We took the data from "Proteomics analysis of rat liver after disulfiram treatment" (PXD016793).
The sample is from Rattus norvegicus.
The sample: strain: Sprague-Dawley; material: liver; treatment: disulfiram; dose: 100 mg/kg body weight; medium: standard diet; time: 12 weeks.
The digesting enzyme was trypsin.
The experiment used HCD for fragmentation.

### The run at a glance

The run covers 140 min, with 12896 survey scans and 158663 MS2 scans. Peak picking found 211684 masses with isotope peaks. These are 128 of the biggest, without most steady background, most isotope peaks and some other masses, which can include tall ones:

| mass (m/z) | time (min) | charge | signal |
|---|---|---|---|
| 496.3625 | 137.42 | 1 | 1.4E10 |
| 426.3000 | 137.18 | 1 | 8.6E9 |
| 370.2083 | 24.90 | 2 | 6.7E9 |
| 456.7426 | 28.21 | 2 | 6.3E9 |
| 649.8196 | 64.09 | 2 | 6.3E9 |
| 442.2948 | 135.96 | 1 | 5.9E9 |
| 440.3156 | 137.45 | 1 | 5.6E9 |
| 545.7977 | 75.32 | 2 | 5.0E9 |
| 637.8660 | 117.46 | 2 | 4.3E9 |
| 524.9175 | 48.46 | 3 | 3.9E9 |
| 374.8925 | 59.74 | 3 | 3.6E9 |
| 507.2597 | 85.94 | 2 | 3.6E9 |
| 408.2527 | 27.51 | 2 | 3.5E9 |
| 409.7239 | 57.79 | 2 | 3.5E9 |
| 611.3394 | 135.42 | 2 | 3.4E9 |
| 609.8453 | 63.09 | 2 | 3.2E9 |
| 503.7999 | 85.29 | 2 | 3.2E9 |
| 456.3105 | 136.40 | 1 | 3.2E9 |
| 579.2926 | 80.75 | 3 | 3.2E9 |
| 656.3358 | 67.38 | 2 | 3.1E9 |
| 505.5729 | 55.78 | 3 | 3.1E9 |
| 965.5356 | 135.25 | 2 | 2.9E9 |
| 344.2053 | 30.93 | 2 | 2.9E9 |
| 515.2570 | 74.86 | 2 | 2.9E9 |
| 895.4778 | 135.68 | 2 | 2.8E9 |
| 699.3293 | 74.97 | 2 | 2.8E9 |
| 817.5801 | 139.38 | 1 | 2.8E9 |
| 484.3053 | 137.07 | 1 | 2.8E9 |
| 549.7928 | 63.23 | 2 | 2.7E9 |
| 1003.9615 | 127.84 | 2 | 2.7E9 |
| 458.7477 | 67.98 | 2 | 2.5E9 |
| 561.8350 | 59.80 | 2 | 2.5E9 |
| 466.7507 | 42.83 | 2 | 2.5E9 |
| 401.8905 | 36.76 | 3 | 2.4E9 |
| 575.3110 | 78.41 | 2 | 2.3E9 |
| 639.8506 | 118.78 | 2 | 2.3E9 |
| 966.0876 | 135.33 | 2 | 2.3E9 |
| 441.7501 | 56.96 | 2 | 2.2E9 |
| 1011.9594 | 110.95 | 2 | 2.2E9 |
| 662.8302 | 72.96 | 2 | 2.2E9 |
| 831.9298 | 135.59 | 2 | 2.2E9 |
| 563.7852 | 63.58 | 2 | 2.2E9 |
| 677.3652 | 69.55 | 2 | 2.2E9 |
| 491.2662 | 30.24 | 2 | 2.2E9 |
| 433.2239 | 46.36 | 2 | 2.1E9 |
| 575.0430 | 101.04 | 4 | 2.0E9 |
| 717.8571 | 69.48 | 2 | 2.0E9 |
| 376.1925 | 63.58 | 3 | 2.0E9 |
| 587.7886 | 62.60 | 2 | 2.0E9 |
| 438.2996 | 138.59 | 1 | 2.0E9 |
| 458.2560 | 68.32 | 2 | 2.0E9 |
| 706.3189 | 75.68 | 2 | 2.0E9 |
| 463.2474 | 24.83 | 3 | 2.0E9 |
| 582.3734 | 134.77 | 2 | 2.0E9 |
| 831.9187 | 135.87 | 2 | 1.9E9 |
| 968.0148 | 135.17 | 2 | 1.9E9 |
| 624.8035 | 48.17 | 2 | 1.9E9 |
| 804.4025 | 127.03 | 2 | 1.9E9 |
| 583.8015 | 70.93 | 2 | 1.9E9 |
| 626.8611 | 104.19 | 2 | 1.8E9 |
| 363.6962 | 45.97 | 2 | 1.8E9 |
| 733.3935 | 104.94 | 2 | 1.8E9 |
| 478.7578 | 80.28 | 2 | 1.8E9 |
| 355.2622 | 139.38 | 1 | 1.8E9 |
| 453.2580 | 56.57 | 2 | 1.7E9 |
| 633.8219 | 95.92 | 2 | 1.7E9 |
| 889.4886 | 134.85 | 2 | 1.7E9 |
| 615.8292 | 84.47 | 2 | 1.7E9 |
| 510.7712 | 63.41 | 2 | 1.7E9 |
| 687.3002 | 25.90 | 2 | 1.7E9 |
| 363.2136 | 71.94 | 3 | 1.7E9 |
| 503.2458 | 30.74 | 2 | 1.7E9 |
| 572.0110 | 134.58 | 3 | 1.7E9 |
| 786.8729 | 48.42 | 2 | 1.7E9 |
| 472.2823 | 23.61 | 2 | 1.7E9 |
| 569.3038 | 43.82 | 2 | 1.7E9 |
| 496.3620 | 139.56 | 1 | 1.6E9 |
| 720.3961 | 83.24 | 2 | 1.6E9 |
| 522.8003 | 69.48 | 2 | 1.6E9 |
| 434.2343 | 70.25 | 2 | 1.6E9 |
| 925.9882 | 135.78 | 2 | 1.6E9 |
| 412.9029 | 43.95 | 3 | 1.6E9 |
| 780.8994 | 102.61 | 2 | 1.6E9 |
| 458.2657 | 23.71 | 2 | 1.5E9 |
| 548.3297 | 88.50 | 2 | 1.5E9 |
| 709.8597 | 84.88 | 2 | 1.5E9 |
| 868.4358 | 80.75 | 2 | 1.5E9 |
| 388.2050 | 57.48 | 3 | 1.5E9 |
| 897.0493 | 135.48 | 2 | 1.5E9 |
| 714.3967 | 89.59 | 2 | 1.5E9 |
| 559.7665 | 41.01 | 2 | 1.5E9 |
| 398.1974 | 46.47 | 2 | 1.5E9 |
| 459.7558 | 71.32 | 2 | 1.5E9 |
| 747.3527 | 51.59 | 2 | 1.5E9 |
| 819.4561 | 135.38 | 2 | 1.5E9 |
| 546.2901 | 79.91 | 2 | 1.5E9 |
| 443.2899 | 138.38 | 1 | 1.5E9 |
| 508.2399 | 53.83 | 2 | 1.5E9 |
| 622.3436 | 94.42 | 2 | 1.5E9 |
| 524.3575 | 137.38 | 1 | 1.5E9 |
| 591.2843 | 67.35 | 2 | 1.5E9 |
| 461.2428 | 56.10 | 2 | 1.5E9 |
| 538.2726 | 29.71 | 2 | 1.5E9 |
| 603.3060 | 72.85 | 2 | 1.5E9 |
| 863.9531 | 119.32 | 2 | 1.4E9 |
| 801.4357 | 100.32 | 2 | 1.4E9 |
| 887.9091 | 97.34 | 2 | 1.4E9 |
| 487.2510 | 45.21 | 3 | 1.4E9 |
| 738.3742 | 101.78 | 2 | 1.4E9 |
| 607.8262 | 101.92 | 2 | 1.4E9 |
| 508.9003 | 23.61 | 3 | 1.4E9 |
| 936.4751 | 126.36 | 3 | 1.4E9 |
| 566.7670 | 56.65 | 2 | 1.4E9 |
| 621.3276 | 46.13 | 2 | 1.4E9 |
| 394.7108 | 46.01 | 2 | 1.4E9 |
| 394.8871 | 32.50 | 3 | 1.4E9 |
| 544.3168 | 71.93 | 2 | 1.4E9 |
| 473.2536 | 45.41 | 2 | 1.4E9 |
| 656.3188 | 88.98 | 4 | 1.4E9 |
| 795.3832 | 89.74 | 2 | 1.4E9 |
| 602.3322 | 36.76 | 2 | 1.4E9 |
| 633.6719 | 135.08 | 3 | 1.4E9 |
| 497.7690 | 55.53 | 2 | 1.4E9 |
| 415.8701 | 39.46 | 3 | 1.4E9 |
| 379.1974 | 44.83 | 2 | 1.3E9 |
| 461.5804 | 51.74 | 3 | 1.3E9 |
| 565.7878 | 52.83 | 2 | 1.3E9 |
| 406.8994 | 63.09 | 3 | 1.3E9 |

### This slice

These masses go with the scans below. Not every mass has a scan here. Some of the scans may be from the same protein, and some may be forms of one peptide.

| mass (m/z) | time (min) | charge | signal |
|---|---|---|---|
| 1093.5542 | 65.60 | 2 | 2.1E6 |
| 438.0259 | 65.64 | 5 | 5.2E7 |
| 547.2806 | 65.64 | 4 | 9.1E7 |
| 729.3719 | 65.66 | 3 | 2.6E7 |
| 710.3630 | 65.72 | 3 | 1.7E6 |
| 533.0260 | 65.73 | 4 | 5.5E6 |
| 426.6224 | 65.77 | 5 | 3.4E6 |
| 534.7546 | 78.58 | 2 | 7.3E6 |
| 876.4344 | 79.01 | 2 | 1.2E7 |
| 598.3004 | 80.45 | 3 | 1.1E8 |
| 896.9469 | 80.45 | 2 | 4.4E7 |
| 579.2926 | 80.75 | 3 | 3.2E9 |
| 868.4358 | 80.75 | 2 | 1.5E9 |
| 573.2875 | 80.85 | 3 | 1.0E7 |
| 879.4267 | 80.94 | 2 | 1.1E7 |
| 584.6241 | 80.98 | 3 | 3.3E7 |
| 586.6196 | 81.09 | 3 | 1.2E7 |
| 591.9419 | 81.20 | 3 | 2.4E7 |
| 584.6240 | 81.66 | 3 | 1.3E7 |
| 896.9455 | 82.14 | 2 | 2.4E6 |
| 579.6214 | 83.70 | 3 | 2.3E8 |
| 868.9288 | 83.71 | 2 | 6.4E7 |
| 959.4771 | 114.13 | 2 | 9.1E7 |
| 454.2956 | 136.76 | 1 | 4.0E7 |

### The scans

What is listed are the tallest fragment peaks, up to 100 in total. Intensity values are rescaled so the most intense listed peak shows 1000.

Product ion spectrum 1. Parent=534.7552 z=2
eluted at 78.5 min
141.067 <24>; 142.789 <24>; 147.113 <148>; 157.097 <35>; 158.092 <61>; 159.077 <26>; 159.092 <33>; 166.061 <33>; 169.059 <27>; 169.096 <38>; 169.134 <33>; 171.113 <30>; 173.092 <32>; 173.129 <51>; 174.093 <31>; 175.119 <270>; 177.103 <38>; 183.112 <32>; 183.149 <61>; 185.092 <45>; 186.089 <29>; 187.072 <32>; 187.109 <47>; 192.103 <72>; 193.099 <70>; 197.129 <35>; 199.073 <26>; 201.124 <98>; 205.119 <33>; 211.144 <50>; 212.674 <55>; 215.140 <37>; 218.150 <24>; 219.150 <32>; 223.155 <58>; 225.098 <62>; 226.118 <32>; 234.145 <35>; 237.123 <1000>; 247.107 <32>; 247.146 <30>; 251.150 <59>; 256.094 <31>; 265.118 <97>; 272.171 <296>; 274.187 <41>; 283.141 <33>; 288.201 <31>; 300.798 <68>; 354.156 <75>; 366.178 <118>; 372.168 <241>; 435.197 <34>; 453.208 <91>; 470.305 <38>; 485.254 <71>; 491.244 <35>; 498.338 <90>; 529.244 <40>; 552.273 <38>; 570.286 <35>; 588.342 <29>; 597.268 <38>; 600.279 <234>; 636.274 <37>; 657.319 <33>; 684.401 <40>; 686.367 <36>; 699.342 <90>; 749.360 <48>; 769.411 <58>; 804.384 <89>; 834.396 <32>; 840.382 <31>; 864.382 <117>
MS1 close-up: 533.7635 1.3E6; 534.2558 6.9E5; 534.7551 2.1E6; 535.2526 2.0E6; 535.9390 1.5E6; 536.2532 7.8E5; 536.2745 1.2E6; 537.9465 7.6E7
Ions assigned:
y2	205.119
y5	570.286
y6	657.319
y7	804.384
b2	265.118
b5	636.274
b6	749.360
b7	864.382
y2-H2O	187.109
y5-H2O	552.273
b2-H2O	247.107
b6-H2O²⁺	366.178
a2	237.123
internal FSH-H2O	354.156
internal FSH	372.168
internal SHID	453.208
Peptide call: TYFSHIDVS
Confidence: high, 99%
Protein: Hemoglobin subunit alpha-1/2 (Hba1, P01946) (or a close relative)

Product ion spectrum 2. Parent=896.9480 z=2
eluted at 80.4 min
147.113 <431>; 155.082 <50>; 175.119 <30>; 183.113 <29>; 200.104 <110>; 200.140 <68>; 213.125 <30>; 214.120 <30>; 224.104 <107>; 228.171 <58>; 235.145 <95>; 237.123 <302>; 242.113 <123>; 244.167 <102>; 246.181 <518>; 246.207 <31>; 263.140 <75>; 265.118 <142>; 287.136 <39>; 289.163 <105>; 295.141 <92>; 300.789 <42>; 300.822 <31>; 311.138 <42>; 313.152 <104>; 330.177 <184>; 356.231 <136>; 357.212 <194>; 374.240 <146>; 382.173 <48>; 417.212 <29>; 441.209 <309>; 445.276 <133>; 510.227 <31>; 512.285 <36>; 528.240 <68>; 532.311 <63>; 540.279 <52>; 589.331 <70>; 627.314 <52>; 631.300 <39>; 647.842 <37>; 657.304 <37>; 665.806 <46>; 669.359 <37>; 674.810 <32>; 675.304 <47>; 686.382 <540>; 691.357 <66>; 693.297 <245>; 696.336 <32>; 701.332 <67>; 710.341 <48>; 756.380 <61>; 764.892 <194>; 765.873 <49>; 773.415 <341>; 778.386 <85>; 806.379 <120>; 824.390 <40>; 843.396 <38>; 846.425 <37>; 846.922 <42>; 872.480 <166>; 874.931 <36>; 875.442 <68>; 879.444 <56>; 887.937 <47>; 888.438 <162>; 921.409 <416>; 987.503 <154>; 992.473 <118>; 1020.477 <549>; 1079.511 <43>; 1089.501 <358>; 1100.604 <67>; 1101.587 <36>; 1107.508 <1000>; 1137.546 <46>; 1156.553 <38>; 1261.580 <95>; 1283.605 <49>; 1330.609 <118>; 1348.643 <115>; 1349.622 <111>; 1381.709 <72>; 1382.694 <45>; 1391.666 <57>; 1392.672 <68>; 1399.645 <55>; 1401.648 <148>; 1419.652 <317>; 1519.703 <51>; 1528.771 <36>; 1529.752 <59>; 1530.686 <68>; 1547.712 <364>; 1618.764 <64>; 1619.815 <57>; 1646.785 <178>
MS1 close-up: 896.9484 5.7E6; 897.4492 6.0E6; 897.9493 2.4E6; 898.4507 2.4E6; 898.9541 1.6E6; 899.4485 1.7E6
Compared with scan 1, the neutral mass is about 724.39 Da heavier. The peaks in common include scan 1's b2. Shifted by that mass: scan 1's y6 to 1381.709 (y13 here), y7 to 1528.771 (y14 here).
Ions assigned:
y1	147.113
y2	246.181
y3	374.240
y4	445.276
y5	532.311
y6	589.331
y7	686.382
y8	773.415
y9	872.480
y10	987.503
y11	1100.604
y12²⁺	647.842
y13	1381.709
y13²⁺	691.357
y14	1528.771
y14²⁺	764.892
y15²⁺	846.425
b2	265.118
b5	693.297
b6	806.379
b7	921.409
b8	1020.477
b9	1107.508
b11	1261.580
b11²⁺	631.300
b12²⁺	674.810
b13	1419.652
b14	1547.712
b15	1646.785
y2-H2O	228.171
y3-H2O	356.231
y3-NH3	357.212
y7-NH3	669.359
y8-NH3	756.380
b9-H2O	1089.501
b12-H2O	1330.609
b12-H2O²⁺	665.806
b13-H2O	1401.648
b13-H2O²⁺	701.332
b14-NH3	1530.686
a2	237.123
a6	778.386
a9	1079.511
a13	1391.666
precursor-H2O²⁺	887.937
precursor-NH3²⁺	888.438
internal PG	155.082
internal AQ	200.104
internal SPG-H2O	224.104
internal SPG	242.113
internal SAQ	287.136
internal YF	311.138
internal PGSA	313.152
internal PGSAQ	441.209
internal SH(cam)ID	510.227
internal PGSAQV	540.279
y15²⁺ isotope	846.922
a13 isotope	1392.672
Peptide call: TYFSH(cam)IDVSPGSAQVK
Confidence: fairly high, 90%
Protein: Hemoglobin subunit alpha-1/2 (Hba1, P01946) (or a close relative)

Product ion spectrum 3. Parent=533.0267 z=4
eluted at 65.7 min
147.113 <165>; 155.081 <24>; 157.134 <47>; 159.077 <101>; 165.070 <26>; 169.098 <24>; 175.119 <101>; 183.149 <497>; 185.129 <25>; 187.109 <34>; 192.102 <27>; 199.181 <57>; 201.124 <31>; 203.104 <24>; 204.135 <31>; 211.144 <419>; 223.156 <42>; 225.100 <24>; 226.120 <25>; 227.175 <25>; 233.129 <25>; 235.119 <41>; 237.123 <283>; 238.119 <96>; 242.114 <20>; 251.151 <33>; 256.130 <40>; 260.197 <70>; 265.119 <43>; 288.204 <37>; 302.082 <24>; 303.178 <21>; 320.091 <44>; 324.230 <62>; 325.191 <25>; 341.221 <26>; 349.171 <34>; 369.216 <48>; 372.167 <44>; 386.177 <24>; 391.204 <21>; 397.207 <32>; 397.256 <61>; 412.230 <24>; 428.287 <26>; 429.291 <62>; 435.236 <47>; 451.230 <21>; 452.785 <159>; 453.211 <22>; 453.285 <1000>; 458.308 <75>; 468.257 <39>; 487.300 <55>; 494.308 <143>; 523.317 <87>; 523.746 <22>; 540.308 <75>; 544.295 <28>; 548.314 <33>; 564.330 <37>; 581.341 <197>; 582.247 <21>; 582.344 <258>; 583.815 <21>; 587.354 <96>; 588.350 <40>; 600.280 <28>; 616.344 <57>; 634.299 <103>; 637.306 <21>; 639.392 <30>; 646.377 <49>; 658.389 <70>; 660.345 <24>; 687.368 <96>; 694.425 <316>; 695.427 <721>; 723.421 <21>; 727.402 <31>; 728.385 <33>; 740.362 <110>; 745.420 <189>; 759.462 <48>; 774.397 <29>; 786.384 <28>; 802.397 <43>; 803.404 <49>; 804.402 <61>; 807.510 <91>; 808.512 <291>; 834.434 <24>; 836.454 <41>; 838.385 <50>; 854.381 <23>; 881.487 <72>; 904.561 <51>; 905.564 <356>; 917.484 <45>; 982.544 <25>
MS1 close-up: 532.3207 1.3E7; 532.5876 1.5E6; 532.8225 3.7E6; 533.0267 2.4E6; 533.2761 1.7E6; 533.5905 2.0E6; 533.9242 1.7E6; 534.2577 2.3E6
Ions assigned:
y1	147.113
y2	204.135
y4	412.230
y6	639.392
y10	982.544
y11²⁺	540.308
y12²⁺	583.815
y16³⁺	544.295
b2	265.119
y2-NH3	187.109
b15-H2O²⁺	786.384
a2	237.123
Peptide call: TYFSHIDVSPGSAQVKAHGK
Confidence: fairly high, 90%
Protein: Hemoglobin subunit alpha-1/2 (Hba1, P01946) (or a close relative)
Probable co-eluting peptide: GTPLISPHIK/2 at m/z 531.82, with b2 159.077, b3 256.130, y2 260.197, b4 369.216, y3 397.256, y4 494.308, y5 581.341, y6 694.425, y7 807.510, y8 904.561

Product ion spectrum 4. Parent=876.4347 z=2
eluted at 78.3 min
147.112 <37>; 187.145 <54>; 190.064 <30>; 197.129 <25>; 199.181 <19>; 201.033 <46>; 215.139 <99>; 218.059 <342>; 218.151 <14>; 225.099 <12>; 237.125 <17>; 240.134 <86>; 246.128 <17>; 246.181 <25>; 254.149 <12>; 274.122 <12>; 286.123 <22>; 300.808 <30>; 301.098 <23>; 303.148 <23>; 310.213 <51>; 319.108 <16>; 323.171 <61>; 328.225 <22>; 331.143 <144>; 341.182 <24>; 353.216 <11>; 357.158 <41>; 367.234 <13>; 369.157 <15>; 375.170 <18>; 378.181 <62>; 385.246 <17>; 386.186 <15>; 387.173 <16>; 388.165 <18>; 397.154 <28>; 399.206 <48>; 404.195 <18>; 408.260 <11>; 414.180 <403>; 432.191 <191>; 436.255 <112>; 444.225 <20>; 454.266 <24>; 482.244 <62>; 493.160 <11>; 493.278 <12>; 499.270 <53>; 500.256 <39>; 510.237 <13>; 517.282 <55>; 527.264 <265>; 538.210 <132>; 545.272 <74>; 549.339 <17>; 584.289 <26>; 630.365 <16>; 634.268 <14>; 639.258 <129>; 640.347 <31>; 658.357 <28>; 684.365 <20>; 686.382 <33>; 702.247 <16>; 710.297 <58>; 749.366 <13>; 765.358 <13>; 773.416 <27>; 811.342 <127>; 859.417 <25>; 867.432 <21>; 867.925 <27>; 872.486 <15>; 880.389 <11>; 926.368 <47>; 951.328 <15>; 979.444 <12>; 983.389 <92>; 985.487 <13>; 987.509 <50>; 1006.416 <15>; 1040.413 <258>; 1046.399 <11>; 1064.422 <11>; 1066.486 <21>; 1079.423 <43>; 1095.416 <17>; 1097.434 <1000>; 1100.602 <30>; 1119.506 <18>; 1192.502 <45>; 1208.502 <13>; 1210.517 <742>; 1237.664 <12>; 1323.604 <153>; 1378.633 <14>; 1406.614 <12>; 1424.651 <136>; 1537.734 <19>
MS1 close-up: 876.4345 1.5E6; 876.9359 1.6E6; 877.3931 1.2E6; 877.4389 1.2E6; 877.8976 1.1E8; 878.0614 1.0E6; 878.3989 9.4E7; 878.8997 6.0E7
Ions assigned:
y1	147.112
y2	246.181
y7	686.382
y8	773.416
y9	872.486
y10	987.509
y11	1100.602
b6	765.358
b7	880.389
b8	979.444
b9	1066.486
b13	1378.633
b5-H2O	634.268
a2	237.125
precursor-H2O²⁺	867.432
precursor-NH3²⁺	867.925
Peptide call: TYFSH(ox)IDVSPGSAQVK
Confidence: very low, 25%
Protein: Hemoglobin subunit alpha-1/2 (Hba1, P01946) (or a close relative), if the peptide is right

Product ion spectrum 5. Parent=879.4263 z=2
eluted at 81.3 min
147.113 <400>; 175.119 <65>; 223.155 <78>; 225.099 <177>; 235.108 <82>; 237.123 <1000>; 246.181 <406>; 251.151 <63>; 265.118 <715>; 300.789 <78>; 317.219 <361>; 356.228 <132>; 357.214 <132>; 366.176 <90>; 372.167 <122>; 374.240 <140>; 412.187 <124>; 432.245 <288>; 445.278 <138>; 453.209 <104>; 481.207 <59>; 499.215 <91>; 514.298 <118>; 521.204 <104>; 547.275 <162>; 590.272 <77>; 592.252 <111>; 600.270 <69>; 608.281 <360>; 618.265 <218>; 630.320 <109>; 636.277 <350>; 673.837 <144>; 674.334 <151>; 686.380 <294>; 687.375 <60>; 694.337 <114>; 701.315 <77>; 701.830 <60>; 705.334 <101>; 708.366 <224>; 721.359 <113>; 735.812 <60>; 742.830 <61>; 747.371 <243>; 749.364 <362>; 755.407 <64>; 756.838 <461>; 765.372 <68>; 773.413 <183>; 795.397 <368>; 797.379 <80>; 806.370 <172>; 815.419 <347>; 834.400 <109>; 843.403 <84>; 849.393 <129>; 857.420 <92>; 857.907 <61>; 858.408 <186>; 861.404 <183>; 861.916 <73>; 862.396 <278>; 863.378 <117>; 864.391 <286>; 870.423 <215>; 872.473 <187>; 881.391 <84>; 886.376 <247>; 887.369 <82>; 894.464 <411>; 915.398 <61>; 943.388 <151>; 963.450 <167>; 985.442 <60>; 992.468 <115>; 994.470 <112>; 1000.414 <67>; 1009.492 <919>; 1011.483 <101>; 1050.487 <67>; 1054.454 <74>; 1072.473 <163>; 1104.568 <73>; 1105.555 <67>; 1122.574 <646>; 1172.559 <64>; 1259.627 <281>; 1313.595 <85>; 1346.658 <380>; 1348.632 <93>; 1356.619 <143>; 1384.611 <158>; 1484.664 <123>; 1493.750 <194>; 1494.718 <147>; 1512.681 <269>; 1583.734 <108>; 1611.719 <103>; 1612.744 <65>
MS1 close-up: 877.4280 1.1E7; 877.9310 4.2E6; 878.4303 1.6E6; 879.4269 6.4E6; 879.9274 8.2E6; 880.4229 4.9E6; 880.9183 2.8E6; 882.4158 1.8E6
Compared with scan 2, the neutral mass is about 35.04 Da lighter. Shared peaks include scan 2's b2, y1, y2, y3, y4, y7, y8 and y9. Shifted by that mass: that scan's b7 to 886.376, b8 to 985.442, b9 to 1072.473, b13 to 1384.611, b14 to 1512.681.
Ions assigned:
y1	147.113
y2	246.181
y3	374.240
y4	445.278
y7	686.380
y8	773.413
y9	872.473
y10	1009.492
y11	1122.574
y12	1259.627
y12²⁺	630.320
y13	1346.658
y13²⁺	673.837
y14	1493.750
y14²⁺	747.371
b2	265.118
b3	412.187
b4	499.215
b5	636.277
b6	749.364
b7	886.376
b8	985.442
b9	1072.473
b12	1313.595
b13	1384.611
b14	1512.681
b14²⁺	756.838
b15	1611.719
b15²⁺	806.370
y3-H2O	356.228
y3-NH3	357.214
y5-H2O	514.298
y8-H2O	755.407
y10-NH3	992.468
y11-H2O	1104.568
y11-NH3	1105.555
b4-H2O	481.207
b5-H2O	618.265
b9-H2O	1054.454
b15-H2O²⁺	797.379
a2	237.123
a5	608.281
a13	1356.619
precursor-H2O²⁺	870.423
internal HI-CO	223.155
internal SH	225.099
internal FS	235.108
internal HI	251.151
internal FSH	372.167
y13²⁺ isotope	674.334
Peptide call: TYFSHIDVSPGSAQVK with a sodium ion in place of a proton (+21.982 Da) (unlocalised)
Confidence: fairly high, 90%
Protein: Hemoglobin subunit alpha-1/2 (Hba1, P01946) (or a close relative)

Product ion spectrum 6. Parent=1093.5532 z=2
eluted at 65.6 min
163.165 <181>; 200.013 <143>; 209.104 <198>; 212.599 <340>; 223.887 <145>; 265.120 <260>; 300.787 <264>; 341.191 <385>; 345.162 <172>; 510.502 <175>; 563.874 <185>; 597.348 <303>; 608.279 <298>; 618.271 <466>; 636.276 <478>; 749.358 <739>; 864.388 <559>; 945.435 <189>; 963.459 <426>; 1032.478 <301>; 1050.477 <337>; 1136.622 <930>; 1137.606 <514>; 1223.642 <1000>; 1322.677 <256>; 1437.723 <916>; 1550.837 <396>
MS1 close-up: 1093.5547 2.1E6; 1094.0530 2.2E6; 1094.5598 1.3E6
Ions assigned:
y3	341.191
y5	597.348
y11	1136.622
y12	1223.642
y14	1437.723
y15	1550.837
b2	265.120
b5	636.276
b6	749.358
b7	864.388
b8	963.459
b9	1050.477
b5-H2O	618.271
b8-H2O	945.435
b9-H2O	1032.478
a5	608.279
internal AH	209.104
Peptide call: TYFSHIDVSPGSAQVK(cam)AHGK
Confidence: very low, 30%
Close rivals: TYFSHIDVSPGSAQVKAH(cam)GK - very low, 5%
Protein: Hemoglobin subunit alpha-1/2 (Hba1, P01946) (or a close relative), if the peptide is right

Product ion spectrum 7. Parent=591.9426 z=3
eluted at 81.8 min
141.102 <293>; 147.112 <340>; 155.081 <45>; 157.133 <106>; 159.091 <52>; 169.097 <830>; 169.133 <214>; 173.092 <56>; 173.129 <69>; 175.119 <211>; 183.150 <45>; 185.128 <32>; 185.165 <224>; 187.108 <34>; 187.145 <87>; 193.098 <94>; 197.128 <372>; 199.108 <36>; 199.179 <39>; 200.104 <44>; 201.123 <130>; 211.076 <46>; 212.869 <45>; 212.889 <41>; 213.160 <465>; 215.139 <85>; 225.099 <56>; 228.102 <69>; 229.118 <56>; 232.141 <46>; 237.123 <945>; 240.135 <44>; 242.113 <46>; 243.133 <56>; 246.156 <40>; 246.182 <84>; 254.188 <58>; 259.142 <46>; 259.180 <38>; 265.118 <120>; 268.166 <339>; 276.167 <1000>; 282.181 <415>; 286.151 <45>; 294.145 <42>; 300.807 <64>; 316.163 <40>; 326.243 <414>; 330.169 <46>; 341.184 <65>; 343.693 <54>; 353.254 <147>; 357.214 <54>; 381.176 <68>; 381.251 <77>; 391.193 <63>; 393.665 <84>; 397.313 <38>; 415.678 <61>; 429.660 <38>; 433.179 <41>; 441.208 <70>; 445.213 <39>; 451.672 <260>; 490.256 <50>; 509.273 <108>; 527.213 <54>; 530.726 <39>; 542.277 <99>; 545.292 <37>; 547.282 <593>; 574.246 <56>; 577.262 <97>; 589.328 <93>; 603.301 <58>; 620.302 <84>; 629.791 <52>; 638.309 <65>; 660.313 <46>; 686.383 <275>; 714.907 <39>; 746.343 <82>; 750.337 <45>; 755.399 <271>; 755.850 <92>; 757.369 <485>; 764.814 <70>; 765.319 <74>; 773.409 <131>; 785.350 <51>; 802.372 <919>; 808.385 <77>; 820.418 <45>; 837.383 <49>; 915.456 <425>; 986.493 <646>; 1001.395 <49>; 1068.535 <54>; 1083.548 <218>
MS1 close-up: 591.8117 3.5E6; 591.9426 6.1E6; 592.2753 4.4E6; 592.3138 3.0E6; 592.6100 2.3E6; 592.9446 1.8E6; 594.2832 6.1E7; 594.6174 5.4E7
Against scan 2, this peptide measures about 19.08 Da lighter. The peaks in common include scan 2's b2, y1, y2, y6, y7 and y8. Shifted by that mass, divided by the ion's charge: that scan's b8 to 1001.395, y12²⁺ to 638.309.
Ions assigned:
y1	147.112
y2	246.182
y6	589.328
y7	686.383
y7²⁺	343.693
y8	773.409
y12²⁺	638.309
b2	265.118
b7²⁺	451.672
b8	1001.395
b14²⁺	764.814
y3-NH3	357.214
y8-H2O	755.399
y12-NH3²⁺	629.791
y14-H2O²⁺	746.343
a2	237.123
b14²⁺ isotope	765.319
Peptide call: TYFSHIDVSPGSAQVK and a calcium ion in place of two protons (+37.947 Da), position not fixed by the fragments
Confidence: fairly high, 90%
Protein: Hemoglobin subunit alpha-1/2 (Hba1, P01946) (or a close relative)

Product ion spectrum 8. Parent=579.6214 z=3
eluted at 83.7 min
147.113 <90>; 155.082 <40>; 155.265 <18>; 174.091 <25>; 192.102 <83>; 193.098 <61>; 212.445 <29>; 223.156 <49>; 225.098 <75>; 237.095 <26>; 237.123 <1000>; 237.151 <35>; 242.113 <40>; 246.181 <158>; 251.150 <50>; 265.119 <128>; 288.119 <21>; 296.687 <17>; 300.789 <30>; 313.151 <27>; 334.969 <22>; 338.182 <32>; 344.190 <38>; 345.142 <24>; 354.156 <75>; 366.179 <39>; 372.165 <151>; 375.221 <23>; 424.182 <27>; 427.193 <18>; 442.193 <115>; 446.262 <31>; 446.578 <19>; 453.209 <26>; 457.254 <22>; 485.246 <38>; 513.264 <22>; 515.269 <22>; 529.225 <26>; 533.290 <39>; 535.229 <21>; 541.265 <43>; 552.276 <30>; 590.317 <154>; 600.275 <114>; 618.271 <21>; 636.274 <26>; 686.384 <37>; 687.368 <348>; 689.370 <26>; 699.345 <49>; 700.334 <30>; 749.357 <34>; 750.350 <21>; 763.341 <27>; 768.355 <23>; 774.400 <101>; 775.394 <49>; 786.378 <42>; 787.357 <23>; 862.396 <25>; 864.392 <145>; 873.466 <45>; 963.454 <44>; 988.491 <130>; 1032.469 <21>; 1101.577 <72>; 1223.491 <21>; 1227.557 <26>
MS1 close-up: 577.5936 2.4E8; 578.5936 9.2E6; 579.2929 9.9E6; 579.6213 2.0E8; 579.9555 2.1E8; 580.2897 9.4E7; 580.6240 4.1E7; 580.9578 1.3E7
Relative to scan 2, this peptide measures about 56.04 Da lighter. Shared peaks include that scan's b2, y1 and y2. Shifted by that mass: that scan's y6 to 533.290 (y5 here).
Ions assigned:
y1	147.113
y2	246.181
y3	375.221
y4	446.262
y5	533.290
y6	590.317
y7	687.368
y7²⁺	344.190
y8	774.400
y9	873.466
y10	988.491
y11	1101.577
b2	265.119
b5	636.274
b6	749.357
b7	864.392
b8	963.454
b5-H2O	618.271
b6-H2O²⁺	366.179
b9-H2O	1032.469
b15-NH3²⁺	787.357
a2	237.123
internal PG	155.082
internal HI-CO	223.156
internal SH	225.098
internal SPG	242.113
internal HI	251.150
internal SAQ(deam)	288.119
internal PGSA	313.151
internal SHI	338.182
internal GSAQ(deam)	345.142
internal FSH-H2O	354.156
internal FSH	372.165
internal PGSAQ(deam)	442.193
internal SHID	453.209
internal YFSH	535.229
internal PGSAQ(deam)V	541.265
Peptide call: TYFSHIDVSPGSAQ(deam)VK
Confidence: high, 99%
Protein: Hemoglobin subunit alpha-1/2 (Hba1, P01946) (or a close relative)

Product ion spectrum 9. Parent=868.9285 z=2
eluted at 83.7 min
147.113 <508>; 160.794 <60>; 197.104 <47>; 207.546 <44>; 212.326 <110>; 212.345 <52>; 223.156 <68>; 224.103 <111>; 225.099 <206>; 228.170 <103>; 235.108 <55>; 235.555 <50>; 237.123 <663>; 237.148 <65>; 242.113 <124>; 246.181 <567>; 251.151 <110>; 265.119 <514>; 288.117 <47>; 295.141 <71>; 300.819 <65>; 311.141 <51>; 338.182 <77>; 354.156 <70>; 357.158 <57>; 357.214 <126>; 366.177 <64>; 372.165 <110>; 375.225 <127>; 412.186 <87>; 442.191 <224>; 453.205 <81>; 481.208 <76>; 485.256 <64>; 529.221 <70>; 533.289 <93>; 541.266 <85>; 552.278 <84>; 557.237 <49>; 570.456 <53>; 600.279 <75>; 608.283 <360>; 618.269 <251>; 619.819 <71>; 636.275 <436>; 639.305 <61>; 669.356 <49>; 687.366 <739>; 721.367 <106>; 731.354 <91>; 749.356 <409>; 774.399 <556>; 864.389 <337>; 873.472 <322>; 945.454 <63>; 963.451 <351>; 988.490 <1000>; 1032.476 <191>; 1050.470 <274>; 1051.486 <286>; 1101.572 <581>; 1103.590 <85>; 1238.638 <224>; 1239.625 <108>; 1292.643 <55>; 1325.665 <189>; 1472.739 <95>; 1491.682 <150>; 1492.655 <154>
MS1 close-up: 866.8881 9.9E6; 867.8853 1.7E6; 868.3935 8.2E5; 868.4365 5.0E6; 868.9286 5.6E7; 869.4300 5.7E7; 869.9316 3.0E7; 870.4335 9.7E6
Same neutral mass as scan 8, at another charge and at about the same time. Recurring here: scan 8's y2, y3, y5, y7, y8, y9, y10 and y11.
Ions assigned:
y1	147.113
y2	246.181
y3	375.225
y5	533.289
y7	687.366
y8	774.399
y9	873.472
y10	988.490
y11	1101.572
y12	1238.638
y12²⁺	619.819
y13	1325.665
y14	1472.739
b2	265.119
b3	412.186
b5	636.275
b6	749.356
b7	864.389
b8	963.451
b9	1050.470
b14	1491.682
y2-H2O	228.170
y3-H2O	357.214
y7-H2O	669.356
b4-H2O	481.208
b5-H2O	618.269
b6-H2O	731.354
b8-H2O	945.454
b9-H2O	1032.476
a2	237.123
a5	608.283
a6	721.367
internal SH-CO	197.104
internal HI-CO	223.156
internal SPG-H2O	224.103
internal SH	225.099
internal FS	235.108
internal SPG	242.113
internal HI	251.151
internal SAQ(deam)	288.117
internal YF	311.141
internal SHI	338.182
internal FSH-H2O	354.156
internal HID	366.177
internal FSH	372.165
internal PGSAQ(deam)	442.191
internal SHID	453.205
Peptide call: TYFSHIDVSPGSAQ(deam)VK
Confidence: high, 99%
Protein: Hemoglobin subunit alpha-1/2 (Hba1, P01946) (or a close relative)

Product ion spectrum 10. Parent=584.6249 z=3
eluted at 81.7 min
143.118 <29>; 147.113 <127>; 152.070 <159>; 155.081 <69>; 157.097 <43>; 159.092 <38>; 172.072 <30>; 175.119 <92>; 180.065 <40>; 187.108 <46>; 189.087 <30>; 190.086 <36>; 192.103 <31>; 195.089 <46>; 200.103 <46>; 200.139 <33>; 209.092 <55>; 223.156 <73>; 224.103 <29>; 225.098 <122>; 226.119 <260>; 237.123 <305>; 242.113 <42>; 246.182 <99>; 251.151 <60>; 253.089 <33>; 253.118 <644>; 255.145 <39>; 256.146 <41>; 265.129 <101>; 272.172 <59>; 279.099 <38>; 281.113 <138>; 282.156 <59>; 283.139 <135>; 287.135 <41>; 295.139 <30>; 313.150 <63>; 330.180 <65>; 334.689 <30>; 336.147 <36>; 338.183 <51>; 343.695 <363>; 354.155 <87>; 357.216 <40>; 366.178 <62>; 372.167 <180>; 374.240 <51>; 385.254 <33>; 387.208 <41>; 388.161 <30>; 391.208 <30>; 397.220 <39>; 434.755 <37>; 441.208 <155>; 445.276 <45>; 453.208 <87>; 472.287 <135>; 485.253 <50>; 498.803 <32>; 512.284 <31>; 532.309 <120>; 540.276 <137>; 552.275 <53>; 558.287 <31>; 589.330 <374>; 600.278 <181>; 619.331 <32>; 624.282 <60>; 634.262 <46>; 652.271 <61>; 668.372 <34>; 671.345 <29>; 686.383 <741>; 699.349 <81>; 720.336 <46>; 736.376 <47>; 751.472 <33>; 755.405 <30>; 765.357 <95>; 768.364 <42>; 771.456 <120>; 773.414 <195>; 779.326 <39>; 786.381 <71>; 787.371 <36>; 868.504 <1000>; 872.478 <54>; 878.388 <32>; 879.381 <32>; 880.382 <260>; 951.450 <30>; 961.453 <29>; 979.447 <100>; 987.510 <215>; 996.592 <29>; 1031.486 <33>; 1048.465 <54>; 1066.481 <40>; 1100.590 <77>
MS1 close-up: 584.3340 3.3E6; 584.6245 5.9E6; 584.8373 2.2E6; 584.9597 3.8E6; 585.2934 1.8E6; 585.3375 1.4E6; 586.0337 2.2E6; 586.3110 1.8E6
Ions assigned: none
Peptide call: unassigned

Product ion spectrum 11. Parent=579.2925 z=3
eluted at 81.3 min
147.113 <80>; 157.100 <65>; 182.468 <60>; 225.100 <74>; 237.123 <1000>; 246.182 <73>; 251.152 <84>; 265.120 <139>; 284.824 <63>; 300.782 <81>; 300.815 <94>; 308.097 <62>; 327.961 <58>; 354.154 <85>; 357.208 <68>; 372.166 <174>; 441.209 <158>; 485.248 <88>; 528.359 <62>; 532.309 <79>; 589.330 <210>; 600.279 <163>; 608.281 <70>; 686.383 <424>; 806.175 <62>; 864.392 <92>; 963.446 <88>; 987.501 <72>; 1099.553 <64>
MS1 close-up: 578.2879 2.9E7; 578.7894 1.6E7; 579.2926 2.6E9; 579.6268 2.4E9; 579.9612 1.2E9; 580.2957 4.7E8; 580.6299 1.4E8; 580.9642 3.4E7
Relative to scan 2, the neutral mass is about 57.03 Da lighter. The peaks in common include scan 2's b2, y1, y2, y5, y6, y7 and y10. Shifted by that mass: scan 2's b7 to 864.392, b8 to 963.446.
Ions assigned:
y1	147.113
y2	246.182
y5	532.309
y6	589.330
y7	686.383
y10	987.501
b2	265.120
b7	864.392
b8	963.446
y3-NH3	357.208
y10-H2O²⁺	485.248
a2	237.123
internal SH	225.100
internal HI	251.152
internal FSH-H2O	354.154
internal FSH	372.166
internal PGSAQ	441.209
Peptide call: TYFSHIDVSPGSAQVK
Confidence: high, 99%
Protein: Hemoglobin subunit alpha-1/2 (Hba1, P01946) (or a close relative)

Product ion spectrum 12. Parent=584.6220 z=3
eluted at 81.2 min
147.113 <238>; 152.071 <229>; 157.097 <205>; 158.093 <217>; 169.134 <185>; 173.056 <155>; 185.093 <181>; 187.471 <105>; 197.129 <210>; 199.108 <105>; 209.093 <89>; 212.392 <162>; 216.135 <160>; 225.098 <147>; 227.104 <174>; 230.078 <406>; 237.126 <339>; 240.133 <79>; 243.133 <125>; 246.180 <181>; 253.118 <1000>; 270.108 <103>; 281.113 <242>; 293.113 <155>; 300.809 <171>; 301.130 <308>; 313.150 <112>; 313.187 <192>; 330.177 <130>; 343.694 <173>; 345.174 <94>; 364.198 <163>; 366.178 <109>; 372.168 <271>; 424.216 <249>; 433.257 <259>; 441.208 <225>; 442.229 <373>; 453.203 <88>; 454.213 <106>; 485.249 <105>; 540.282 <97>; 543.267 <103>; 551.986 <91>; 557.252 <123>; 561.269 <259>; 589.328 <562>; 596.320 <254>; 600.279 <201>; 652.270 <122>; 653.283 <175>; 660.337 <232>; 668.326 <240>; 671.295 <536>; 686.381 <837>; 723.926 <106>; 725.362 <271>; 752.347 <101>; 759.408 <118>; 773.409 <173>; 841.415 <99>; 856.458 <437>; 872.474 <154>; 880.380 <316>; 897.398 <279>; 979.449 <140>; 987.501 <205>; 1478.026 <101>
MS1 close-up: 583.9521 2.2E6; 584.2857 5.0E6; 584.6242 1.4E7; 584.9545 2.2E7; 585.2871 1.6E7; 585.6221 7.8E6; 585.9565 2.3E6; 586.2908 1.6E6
Ions assigned:
y1	147.113
y2	246.180
y6	589.328
y7	686.381
y7²⁺	343.694
y8	773.409
y9	872.474
y10	987.501
b5	652.270
b7	880.380
b8	979.449
y10-H2O²⁺	485.249
internal PGSA	313.150
internal PGSAQ	441.208
Peptide call: TYFSH(ox)IDVSPGSAQVK
Confidence: very low, 30%
Protein: Hemoglobin subunit alpha-1/2 (Hba1, P01946) (or a close relative), if the peptide is right

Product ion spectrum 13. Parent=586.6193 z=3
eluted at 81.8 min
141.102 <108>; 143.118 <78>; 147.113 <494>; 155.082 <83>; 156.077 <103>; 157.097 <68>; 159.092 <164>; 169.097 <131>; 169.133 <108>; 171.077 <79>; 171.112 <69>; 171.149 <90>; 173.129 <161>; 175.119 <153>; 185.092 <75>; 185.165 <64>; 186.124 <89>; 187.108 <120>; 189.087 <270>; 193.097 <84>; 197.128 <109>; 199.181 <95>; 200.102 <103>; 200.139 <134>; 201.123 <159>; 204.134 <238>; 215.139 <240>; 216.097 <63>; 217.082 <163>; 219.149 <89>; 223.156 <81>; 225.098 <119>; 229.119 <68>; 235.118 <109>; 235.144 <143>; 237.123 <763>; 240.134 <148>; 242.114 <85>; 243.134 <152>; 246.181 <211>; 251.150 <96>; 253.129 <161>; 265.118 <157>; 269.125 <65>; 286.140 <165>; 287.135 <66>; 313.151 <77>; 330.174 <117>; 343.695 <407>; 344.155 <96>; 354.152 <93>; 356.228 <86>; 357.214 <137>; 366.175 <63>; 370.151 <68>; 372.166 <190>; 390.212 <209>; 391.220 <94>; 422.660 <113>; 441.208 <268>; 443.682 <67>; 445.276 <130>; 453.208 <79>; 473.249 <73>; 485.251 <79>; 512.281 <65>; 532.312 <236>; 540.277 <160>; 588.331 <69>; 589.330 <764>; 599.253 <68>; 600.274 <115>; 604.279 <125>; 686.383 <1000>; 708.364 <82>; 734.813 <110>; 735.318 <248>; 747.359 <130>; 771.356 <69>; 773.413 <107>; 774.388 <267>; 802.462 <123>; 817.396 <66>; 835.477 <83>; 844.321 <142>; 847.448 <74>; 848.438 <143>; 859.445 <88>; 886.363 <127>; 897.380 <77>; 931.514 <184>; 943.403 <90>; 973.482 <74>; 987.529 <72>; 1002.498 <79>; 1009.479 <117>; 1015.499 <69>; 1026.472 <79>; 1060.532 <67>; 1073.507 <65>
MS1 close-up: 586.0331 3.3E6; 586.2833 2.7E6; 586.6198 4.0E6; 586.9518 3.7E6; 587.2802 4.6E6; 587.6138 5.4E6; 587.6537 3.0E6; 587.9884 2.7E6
The same neutral mass and time as scan 5, whose b2, b7, y2, y4, y7, y8, y10 and y14²⁺ are here too. So this is probably the same peptide, although on its own this scan gives no match.
Ions assigned: none
Peptide call: no peptide assigned

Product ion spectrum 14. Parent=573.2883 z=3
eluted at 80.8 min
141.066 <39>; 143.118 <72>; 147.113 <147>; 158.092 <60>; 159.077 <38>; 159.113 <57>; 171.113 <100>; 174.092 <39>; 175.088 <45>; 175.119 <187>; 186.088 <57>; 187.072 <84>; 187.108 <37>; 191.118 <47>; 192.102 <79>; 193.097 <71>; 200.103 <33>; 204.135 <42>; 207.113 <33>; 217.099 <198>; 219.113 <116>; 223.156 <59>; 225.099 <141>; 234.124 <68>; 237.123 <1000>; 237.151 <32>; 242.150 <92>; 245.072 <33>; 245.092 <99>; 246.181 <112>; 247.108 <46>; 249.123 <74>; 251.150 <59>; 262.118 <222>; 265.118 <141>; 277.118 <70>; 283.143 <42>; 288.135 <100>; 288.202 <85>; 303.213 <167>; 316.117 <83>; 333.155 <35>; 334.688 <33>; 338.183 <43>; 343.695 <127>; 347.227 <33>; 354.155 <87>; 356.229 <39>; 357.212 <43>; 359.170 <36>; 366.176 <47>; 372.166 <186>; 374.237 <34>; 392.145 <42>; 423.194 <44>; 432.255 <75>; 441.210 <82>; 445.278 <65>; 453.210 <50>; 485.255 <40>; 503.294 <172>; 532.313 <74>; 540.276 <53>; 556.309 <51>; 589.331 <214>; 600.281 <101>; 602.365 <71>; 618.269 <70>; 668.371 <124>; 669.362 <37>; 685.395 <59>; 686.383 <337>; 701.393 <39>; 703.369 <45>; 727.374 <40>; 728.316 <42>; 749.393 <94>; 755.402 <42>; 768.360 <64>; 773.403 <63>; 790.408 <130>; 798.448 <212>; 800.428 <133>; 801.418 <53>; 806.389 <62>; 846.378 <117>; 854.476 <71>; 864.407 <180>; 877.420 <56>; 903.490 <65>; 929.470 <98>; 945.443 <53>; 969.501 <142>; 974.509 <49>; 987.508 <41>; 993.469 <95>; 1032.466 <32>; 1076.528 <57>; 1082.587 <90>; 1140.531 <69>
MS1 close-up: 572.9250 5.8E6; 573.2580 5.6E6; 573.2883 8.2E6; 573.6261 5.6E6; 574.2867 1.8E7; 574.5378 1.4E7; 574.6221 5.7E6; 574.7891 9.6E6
Ions assigned: none
Peptide call: none found

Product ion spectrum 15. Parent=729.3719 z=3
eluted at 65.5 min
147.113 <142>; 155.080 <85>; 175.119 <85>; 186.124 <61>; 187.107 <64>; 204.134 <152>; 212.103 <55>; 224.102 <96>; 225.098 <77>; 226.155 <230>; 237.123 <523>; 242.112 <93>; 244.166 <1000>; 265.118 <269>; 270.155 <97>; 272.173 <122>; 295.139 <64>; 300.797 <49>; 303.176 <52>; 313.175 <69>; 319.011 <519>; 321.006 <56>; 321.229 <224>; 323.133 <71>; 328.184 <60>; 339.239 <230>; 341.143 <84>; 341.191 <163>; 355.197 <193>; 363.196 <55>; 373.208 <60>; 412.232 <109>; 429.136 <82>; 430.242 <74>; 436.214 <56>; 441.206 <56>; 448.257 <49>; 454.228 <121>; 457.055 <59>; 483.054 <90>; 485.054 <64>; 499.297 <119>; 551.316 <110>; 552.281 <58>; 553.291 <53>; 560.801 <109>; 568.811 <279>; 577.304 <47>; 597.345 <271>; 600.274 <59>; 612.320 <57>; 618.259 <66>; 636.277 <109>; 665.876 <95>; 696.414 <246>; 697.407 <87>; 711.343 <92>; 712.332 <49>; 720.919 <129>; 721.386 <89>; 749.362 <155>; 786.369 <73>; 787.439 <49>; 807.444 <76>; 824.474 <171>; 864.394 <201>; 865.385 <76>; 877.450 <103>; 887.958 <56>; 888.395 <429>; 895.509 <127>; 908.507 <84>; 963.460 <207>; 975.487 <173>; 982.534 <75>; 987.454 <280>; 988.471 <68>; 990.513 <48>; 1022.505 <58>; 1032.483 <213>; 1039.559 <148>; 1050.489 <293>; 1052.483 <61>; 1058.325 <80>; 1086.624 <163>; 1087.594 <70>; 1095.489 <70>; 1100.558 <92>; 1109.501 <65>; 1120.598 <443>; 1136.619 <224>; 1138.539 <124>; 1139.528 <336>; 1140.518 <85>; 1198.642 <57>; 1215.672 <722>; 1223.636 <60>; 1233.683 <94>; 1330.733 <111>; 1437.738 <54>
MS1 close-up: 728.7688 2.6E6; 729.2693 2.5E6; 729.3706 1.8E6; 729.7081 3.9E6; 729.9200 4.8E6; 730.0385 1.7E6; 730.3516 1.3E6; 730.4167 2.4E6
Relative to scan 3, the neutral mass is about 57.02 Da heavier. The peaks in common include that scan's b2, y1, y2 and y4. Moved by the same mass, divided by the ion's charge: scan 3's y6 to 696.414, y10 to 1039.559, y11²⁺ to 568.811, y12²⁺ to 612.320.
Ions assigned:
y1	147.113
y2	204.134
y3	341.191
y4	412.232
y5	597.345
y6	696.414
y7	824.474
y8	895.509
y8²⁺	448.257
y9	982.534
y10	1039.559
y11	1136.619
y11²⁺	568.811
y12	1223.636
y12²⁺	612.320
y14	1437.738
b2	265.118
b5	636.277
b6	749.362
b7	864.394
b8	963.460
b9	1050.489
y2-H2O	186.124
y2-NH3	187.107
y7-NH3	807.444
b5-H2O	618.259
b9-H2O	1032.483
b15-H2O²⁺	786.369
a2	237.123
internal SPG-H2O	224.102
internal SPG	242.112
internal IDV	328.184
internal PGSAQ	441.206
Peptide call: TYFSHIDVSPGSAQVK(cam)AHGK
Confidence: fairly high, 90%
Protein: Hemoglobin subunit alpha-1/2 (Hba1, P01946) (or a close relative)

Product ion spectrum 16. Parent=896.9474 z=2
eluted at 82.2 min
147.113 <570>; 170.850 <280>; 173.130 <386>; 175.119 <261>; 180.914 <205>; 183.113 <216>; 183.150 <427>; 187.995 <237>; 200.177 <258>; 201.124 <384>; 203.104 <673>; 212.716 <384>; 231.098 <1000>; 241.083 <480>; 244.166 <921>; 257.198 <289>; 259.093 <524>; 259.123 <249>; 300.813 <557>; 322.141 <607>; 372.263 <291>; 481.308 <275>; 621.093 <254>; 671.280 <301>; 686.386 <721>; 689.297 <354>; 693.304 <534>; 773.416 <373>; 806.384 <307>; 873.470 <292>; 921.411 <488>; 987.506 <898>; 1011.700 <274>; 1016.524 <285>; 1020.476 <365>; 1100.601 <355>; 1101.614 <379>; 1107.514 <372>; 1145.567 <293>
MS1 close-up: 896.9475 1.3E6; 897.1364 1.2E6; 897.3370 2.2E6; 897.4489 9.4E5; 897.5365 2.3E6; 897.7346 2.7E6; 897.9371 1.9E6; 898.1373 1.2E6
Ions assigned:
y1	147.113
y7	686.386
y8	773.416
y10	987.506
y11	1100.601
b2	322.141
b5	693.304
b6	806.384
b7	921.411
b8	1020.476
b9	1107.514
Peptide call: (cam)-TYFSHIDVSPGSAQVK
Confidence: very low, 20%
Close rivals: TYFSH(cam)IDVSPGSAQVK - very low, 5%
Protein: Hemoglobin subunit alpha-1/2 (Hba1, P01946) (or a close relative), if the peptide is right

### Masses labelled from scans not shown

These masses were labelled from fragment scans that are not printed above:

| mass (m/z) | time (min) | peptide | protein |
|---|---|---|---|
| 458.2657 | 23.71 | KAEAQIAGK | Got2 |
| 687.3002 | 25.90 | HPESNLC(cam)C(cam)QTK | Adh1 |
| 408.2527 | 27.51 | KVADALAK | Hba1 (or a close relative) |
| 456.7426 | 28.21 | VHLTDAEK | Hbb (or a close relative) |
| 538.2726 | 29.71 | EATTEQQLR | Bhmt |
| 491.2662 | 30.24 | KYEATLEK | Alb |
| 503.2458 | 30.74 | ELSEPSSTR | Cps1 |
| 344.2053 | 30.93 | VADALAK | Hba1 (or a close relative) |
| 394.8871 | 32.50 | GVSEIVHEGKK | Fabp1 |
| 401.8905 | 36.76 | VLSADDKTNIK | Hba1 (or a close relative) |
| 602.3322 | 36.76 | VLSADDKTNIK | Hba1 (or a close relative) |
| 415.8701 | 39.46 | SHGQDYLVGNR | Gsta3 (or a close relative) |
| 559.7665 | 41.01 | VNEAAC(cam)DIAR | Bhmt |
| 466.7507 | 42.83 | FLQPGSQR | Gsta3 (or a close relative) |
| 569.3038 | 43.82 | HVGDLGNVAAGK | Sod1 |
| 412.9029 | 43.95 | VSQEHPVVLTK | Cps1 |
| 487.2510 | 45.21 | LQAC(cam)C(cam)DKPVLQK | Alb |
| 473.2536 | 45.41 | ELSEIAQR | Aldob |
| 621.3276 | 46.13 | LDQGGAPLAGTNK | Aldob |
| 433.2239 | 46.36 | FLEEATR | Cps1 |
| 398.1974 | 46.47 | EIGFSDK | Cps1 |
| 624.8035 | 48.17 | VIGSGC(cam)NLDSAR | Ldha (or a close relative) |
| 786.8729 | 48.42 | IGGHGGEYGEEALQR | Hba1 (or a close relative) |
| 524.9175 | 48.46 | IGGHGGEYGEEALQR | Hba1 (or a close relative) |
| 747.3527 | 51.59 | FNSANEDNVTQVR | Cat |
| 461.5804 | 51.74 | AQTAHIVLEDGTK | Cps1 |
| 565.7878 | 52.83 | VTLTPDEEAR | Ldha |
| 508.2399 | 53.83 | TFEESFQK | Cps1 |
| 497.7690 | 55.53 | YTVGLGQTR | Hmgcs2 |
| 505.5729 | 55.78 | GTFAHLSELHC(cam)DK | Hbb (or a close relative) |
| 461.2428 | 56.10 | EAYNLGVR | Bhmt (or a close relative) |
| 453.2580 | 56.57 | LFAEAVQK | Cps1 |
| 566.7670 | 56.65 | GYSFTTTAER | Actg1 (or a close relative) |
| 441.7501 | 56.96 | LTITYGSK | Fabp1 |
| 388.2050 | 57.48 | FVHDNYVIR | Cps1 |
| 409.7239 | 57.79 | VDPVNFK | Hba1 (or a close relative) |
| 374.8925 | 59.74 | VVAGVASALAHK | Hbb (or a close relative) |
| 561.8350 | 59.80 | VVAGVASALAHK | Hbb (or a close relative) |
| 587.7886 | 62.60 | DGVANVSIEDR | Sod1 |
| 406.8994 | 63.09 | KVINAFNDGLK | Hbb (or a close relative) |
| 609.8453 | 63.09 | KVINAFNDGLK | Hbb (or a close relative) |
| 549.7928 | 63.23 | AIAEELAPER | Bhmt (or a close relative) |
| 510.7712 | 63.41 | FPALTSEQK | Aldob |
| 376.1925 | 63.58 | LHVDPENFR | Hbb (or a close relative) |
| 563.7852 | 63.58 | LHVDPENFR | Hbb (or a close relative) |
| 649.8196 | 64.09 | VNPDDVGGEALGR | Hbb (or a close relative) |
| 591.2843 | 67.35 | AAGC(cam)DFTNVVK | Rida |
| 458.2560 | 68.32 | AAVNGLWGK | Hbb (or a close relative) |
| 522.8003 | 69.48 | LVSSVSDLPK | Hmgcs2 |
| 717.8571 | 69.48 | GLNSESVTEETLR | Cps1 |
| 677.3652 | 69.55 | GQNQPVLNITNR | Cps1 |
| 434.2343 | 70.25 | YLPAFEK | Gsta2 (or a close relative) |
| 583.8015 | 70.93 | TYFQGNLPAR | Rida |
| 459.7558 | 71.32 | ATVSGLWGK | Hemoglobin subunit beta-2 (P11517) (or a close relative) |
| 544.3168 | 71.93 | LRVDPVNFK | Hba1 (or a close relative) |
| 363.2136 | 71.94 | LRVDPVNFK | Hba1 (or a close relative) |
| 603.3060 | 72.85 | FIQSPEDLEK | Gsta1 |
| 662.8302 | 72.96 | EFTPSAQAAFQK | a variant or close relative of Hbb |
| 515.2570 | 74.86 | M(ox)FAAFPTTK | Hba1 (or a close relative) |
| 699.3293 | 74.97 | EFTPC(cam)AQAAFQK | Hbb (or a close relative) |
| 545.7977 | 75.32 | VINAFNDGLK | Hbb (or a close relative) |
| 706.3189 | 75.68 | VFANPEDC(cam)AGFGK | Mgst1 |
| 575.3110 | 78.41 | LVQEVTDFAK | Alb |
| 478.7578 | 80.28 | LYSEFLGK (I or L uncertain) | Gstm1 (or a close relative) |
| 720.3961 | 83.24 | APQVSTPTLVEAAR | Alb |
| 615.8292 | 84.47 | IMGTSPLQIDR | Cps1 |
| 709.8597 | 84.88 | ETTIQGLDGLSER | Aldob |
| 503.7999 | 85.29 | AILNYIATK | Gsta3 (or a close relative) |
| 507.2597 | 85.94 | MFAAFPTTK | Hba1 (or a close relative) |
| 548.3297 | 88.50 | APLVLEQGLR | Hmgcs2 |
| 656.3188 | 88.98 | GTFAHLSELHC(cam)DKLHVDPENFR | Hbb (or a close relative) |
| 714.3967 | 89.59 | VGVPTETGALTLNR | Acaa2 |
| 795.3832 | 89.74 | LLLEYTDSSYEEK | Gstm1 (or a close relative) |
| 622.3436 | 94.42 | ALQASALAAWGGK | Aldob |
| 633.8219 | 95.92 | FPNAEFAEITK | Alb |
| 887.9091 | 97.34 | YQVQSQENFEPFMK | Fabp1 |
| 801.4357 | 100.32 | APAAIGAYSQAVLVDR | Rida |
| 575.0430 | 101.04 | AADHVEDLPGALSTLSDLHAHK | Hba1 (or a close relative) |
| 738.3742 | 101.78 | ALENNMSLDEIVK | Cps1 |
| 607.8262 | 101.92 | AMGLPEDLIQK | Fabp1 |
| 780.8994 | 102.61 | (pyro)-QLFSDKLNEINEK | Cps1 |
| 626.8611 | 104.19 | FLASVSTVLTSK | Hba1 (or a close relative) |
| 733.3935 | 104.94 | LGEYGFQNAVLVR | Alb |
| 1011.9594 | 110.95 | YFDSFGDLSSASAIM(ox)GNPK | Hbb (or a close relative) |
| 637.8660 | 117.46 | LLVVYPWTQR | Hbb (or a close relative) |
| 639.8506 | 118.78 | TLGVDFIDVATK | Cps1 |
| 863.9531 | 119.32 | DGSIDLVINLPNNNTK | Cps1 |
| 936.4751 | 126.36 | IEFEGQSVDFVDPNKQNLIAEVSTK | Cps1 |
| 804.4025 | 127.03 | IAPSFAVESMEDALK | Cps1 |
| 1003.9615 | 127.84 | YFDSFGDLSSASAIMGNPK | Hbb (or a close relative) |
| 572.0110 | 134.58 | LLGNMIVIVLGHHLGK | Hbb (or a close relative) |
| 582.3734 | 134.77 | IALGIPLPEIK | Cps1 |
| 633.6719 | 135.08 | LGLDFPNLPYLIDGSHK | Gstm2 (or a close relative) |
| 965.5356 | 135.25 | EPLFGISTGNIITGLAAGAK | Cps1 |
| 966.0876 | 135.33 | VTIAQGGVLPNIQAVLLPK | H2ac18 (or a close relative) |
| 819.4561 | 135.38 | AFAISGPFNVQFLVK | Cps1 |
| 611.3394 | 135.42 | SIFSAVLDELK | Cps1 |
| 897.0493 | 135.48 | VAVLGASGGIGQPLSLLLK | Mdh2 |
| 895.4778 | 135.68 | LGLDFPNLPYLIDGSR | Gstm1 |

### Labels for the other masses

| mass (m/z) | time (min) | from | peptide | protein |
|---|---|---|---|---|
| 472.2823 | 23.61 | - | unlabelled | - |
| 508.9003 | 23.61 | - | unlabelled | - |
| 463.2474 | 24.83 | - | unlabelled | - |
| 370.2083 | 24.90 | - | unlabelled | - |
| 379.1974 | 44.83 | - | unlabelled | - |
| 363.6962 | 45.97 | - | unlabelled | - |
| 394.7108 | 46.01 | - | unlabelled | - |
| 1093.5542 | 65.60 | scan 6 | TYFSHIDVSPGSAQVK(cam)AHGK (only a guess) | Hba1 (or a close relative), if the peptide is right |
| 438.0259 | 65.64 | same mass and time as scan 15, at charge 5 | TYFSHIDVSPGSAQVK(cam)AHGK | Hba1 (or a close relative) |
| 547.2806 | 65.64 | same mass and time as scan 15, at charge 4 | TYFSHIDVSPGSAQVK(cam)AHGK | Hba1 (or a close relative) |
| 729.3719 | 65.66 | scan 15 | TYFSHIDVSPGSAQVK(cam)AHGK | Hba1 (or a close relative) |
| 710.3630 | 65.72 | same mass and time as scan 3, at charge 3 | TYFSHIDVSPGSAQVKAHGK | Hba1 (or a close relative) |
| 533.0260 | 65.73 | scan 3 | TYFSHIDVSPGSAQVKAHGK | Hba1 (or a close relative) |
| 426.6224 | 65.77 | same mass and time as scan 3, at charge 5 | TYFSHIDVSPGSAQVKAHGK | Hba1 (or a close relative) |
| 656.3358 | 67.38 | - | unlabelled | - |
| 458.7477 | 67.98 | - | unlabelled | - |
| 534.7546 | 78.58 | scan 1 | TYFSHIDVS | Hba1 (or a close relative) |
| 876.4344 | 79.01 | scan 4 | TYFSH(ox)IDVSPGSAQVK (only a guess) | Hba1 (or a close relative), if the peptide is right |
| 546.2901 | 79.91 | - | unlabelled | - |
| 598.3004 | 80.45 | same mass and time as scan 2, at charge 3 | TYFSH(cam)IDVSPGSAQVK | Hba1 (or a close relative) |
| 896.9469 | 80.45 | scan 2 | TYFSH(cam)IDVSPGSAQVK | Hba1 (or a close relative) |
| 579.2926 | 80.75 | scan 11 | TYFSHIDVSPGSAQVK | Hba1 (or a close relative) |
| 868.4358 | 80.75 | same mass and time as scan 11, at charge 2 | TYFSHIDVSPGSAQVK | Hba1 (or a close relative) |
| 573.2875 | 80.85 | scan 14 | unlabelled | - |
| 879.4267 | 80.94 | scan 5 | TYFSHIDVSPGSAQVK + a sodium ion in place of a proton (+21.982 Da) (site open) | Hba1 (or a close relative) |
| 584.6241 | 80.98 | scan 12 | TYFSH(ox)IDVSPGSAQVK (only a guess) | Hba1 (or a close relative), if the peptide is right |
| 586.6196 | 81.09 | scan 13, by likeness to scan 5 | TYFSHIDVSPGSAQVK + a sodium ion in place of a proton (+21.982 Da) (site open) | Hba1 (or a close relative) |
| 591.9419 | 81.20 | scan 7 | TYFSHIDVSPGSAQVK, carrying a calcium ion in place of two protons (+37.947 Da) at an undetermined site | Hba1 (or a close relative) |
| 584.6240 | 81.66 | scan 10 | unlabelled | - |
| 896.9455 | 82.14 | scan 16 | (cam)-TYFSHIDVSPGSAQVK (only a guess) | Hba1 (or a close relative), if the peptide is right |
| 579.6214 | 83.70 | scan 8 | TYFSHIDVSPGSAQ(deam)VK | Hba1 (or a close relative) |
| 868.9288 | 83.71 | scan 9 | TYFSHIDVSPGSAQ(deam)VK | Hba1 (or a close relative) |
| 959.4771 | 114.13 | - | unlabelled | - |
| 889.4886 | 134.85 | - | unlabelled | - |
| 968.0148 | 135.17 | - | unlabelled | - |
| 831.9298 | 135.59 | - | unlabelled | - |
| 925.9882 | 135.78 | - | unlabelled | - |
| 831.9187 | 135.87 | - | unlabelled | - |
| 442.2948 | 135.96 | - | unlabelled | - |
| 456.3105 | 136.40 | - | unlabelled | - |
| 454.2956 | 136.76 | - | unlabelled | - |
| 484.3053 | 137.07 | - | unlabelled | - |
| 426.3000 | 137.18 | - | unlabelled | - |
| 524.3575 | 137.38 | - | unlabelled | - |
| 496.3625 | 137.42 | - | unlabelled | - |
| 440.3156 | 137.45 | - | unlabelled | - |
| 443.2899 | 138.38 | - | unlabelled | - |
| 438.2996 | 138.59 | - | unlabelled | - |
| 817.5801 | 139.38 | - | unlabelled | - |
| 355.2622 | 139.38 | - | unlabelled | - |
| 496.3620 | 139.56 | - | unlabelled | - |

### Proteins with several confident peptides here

- Scans 1, 2, 3, 5, 7, 8, 9, 11 and 15: 3 peptides of Hemoglobin subunit alpha-1/2 (Hba1, P01946). These scans cover residues 42-61 of its 142 residues. Scans 4, 6, 12 and 16 may belong here too.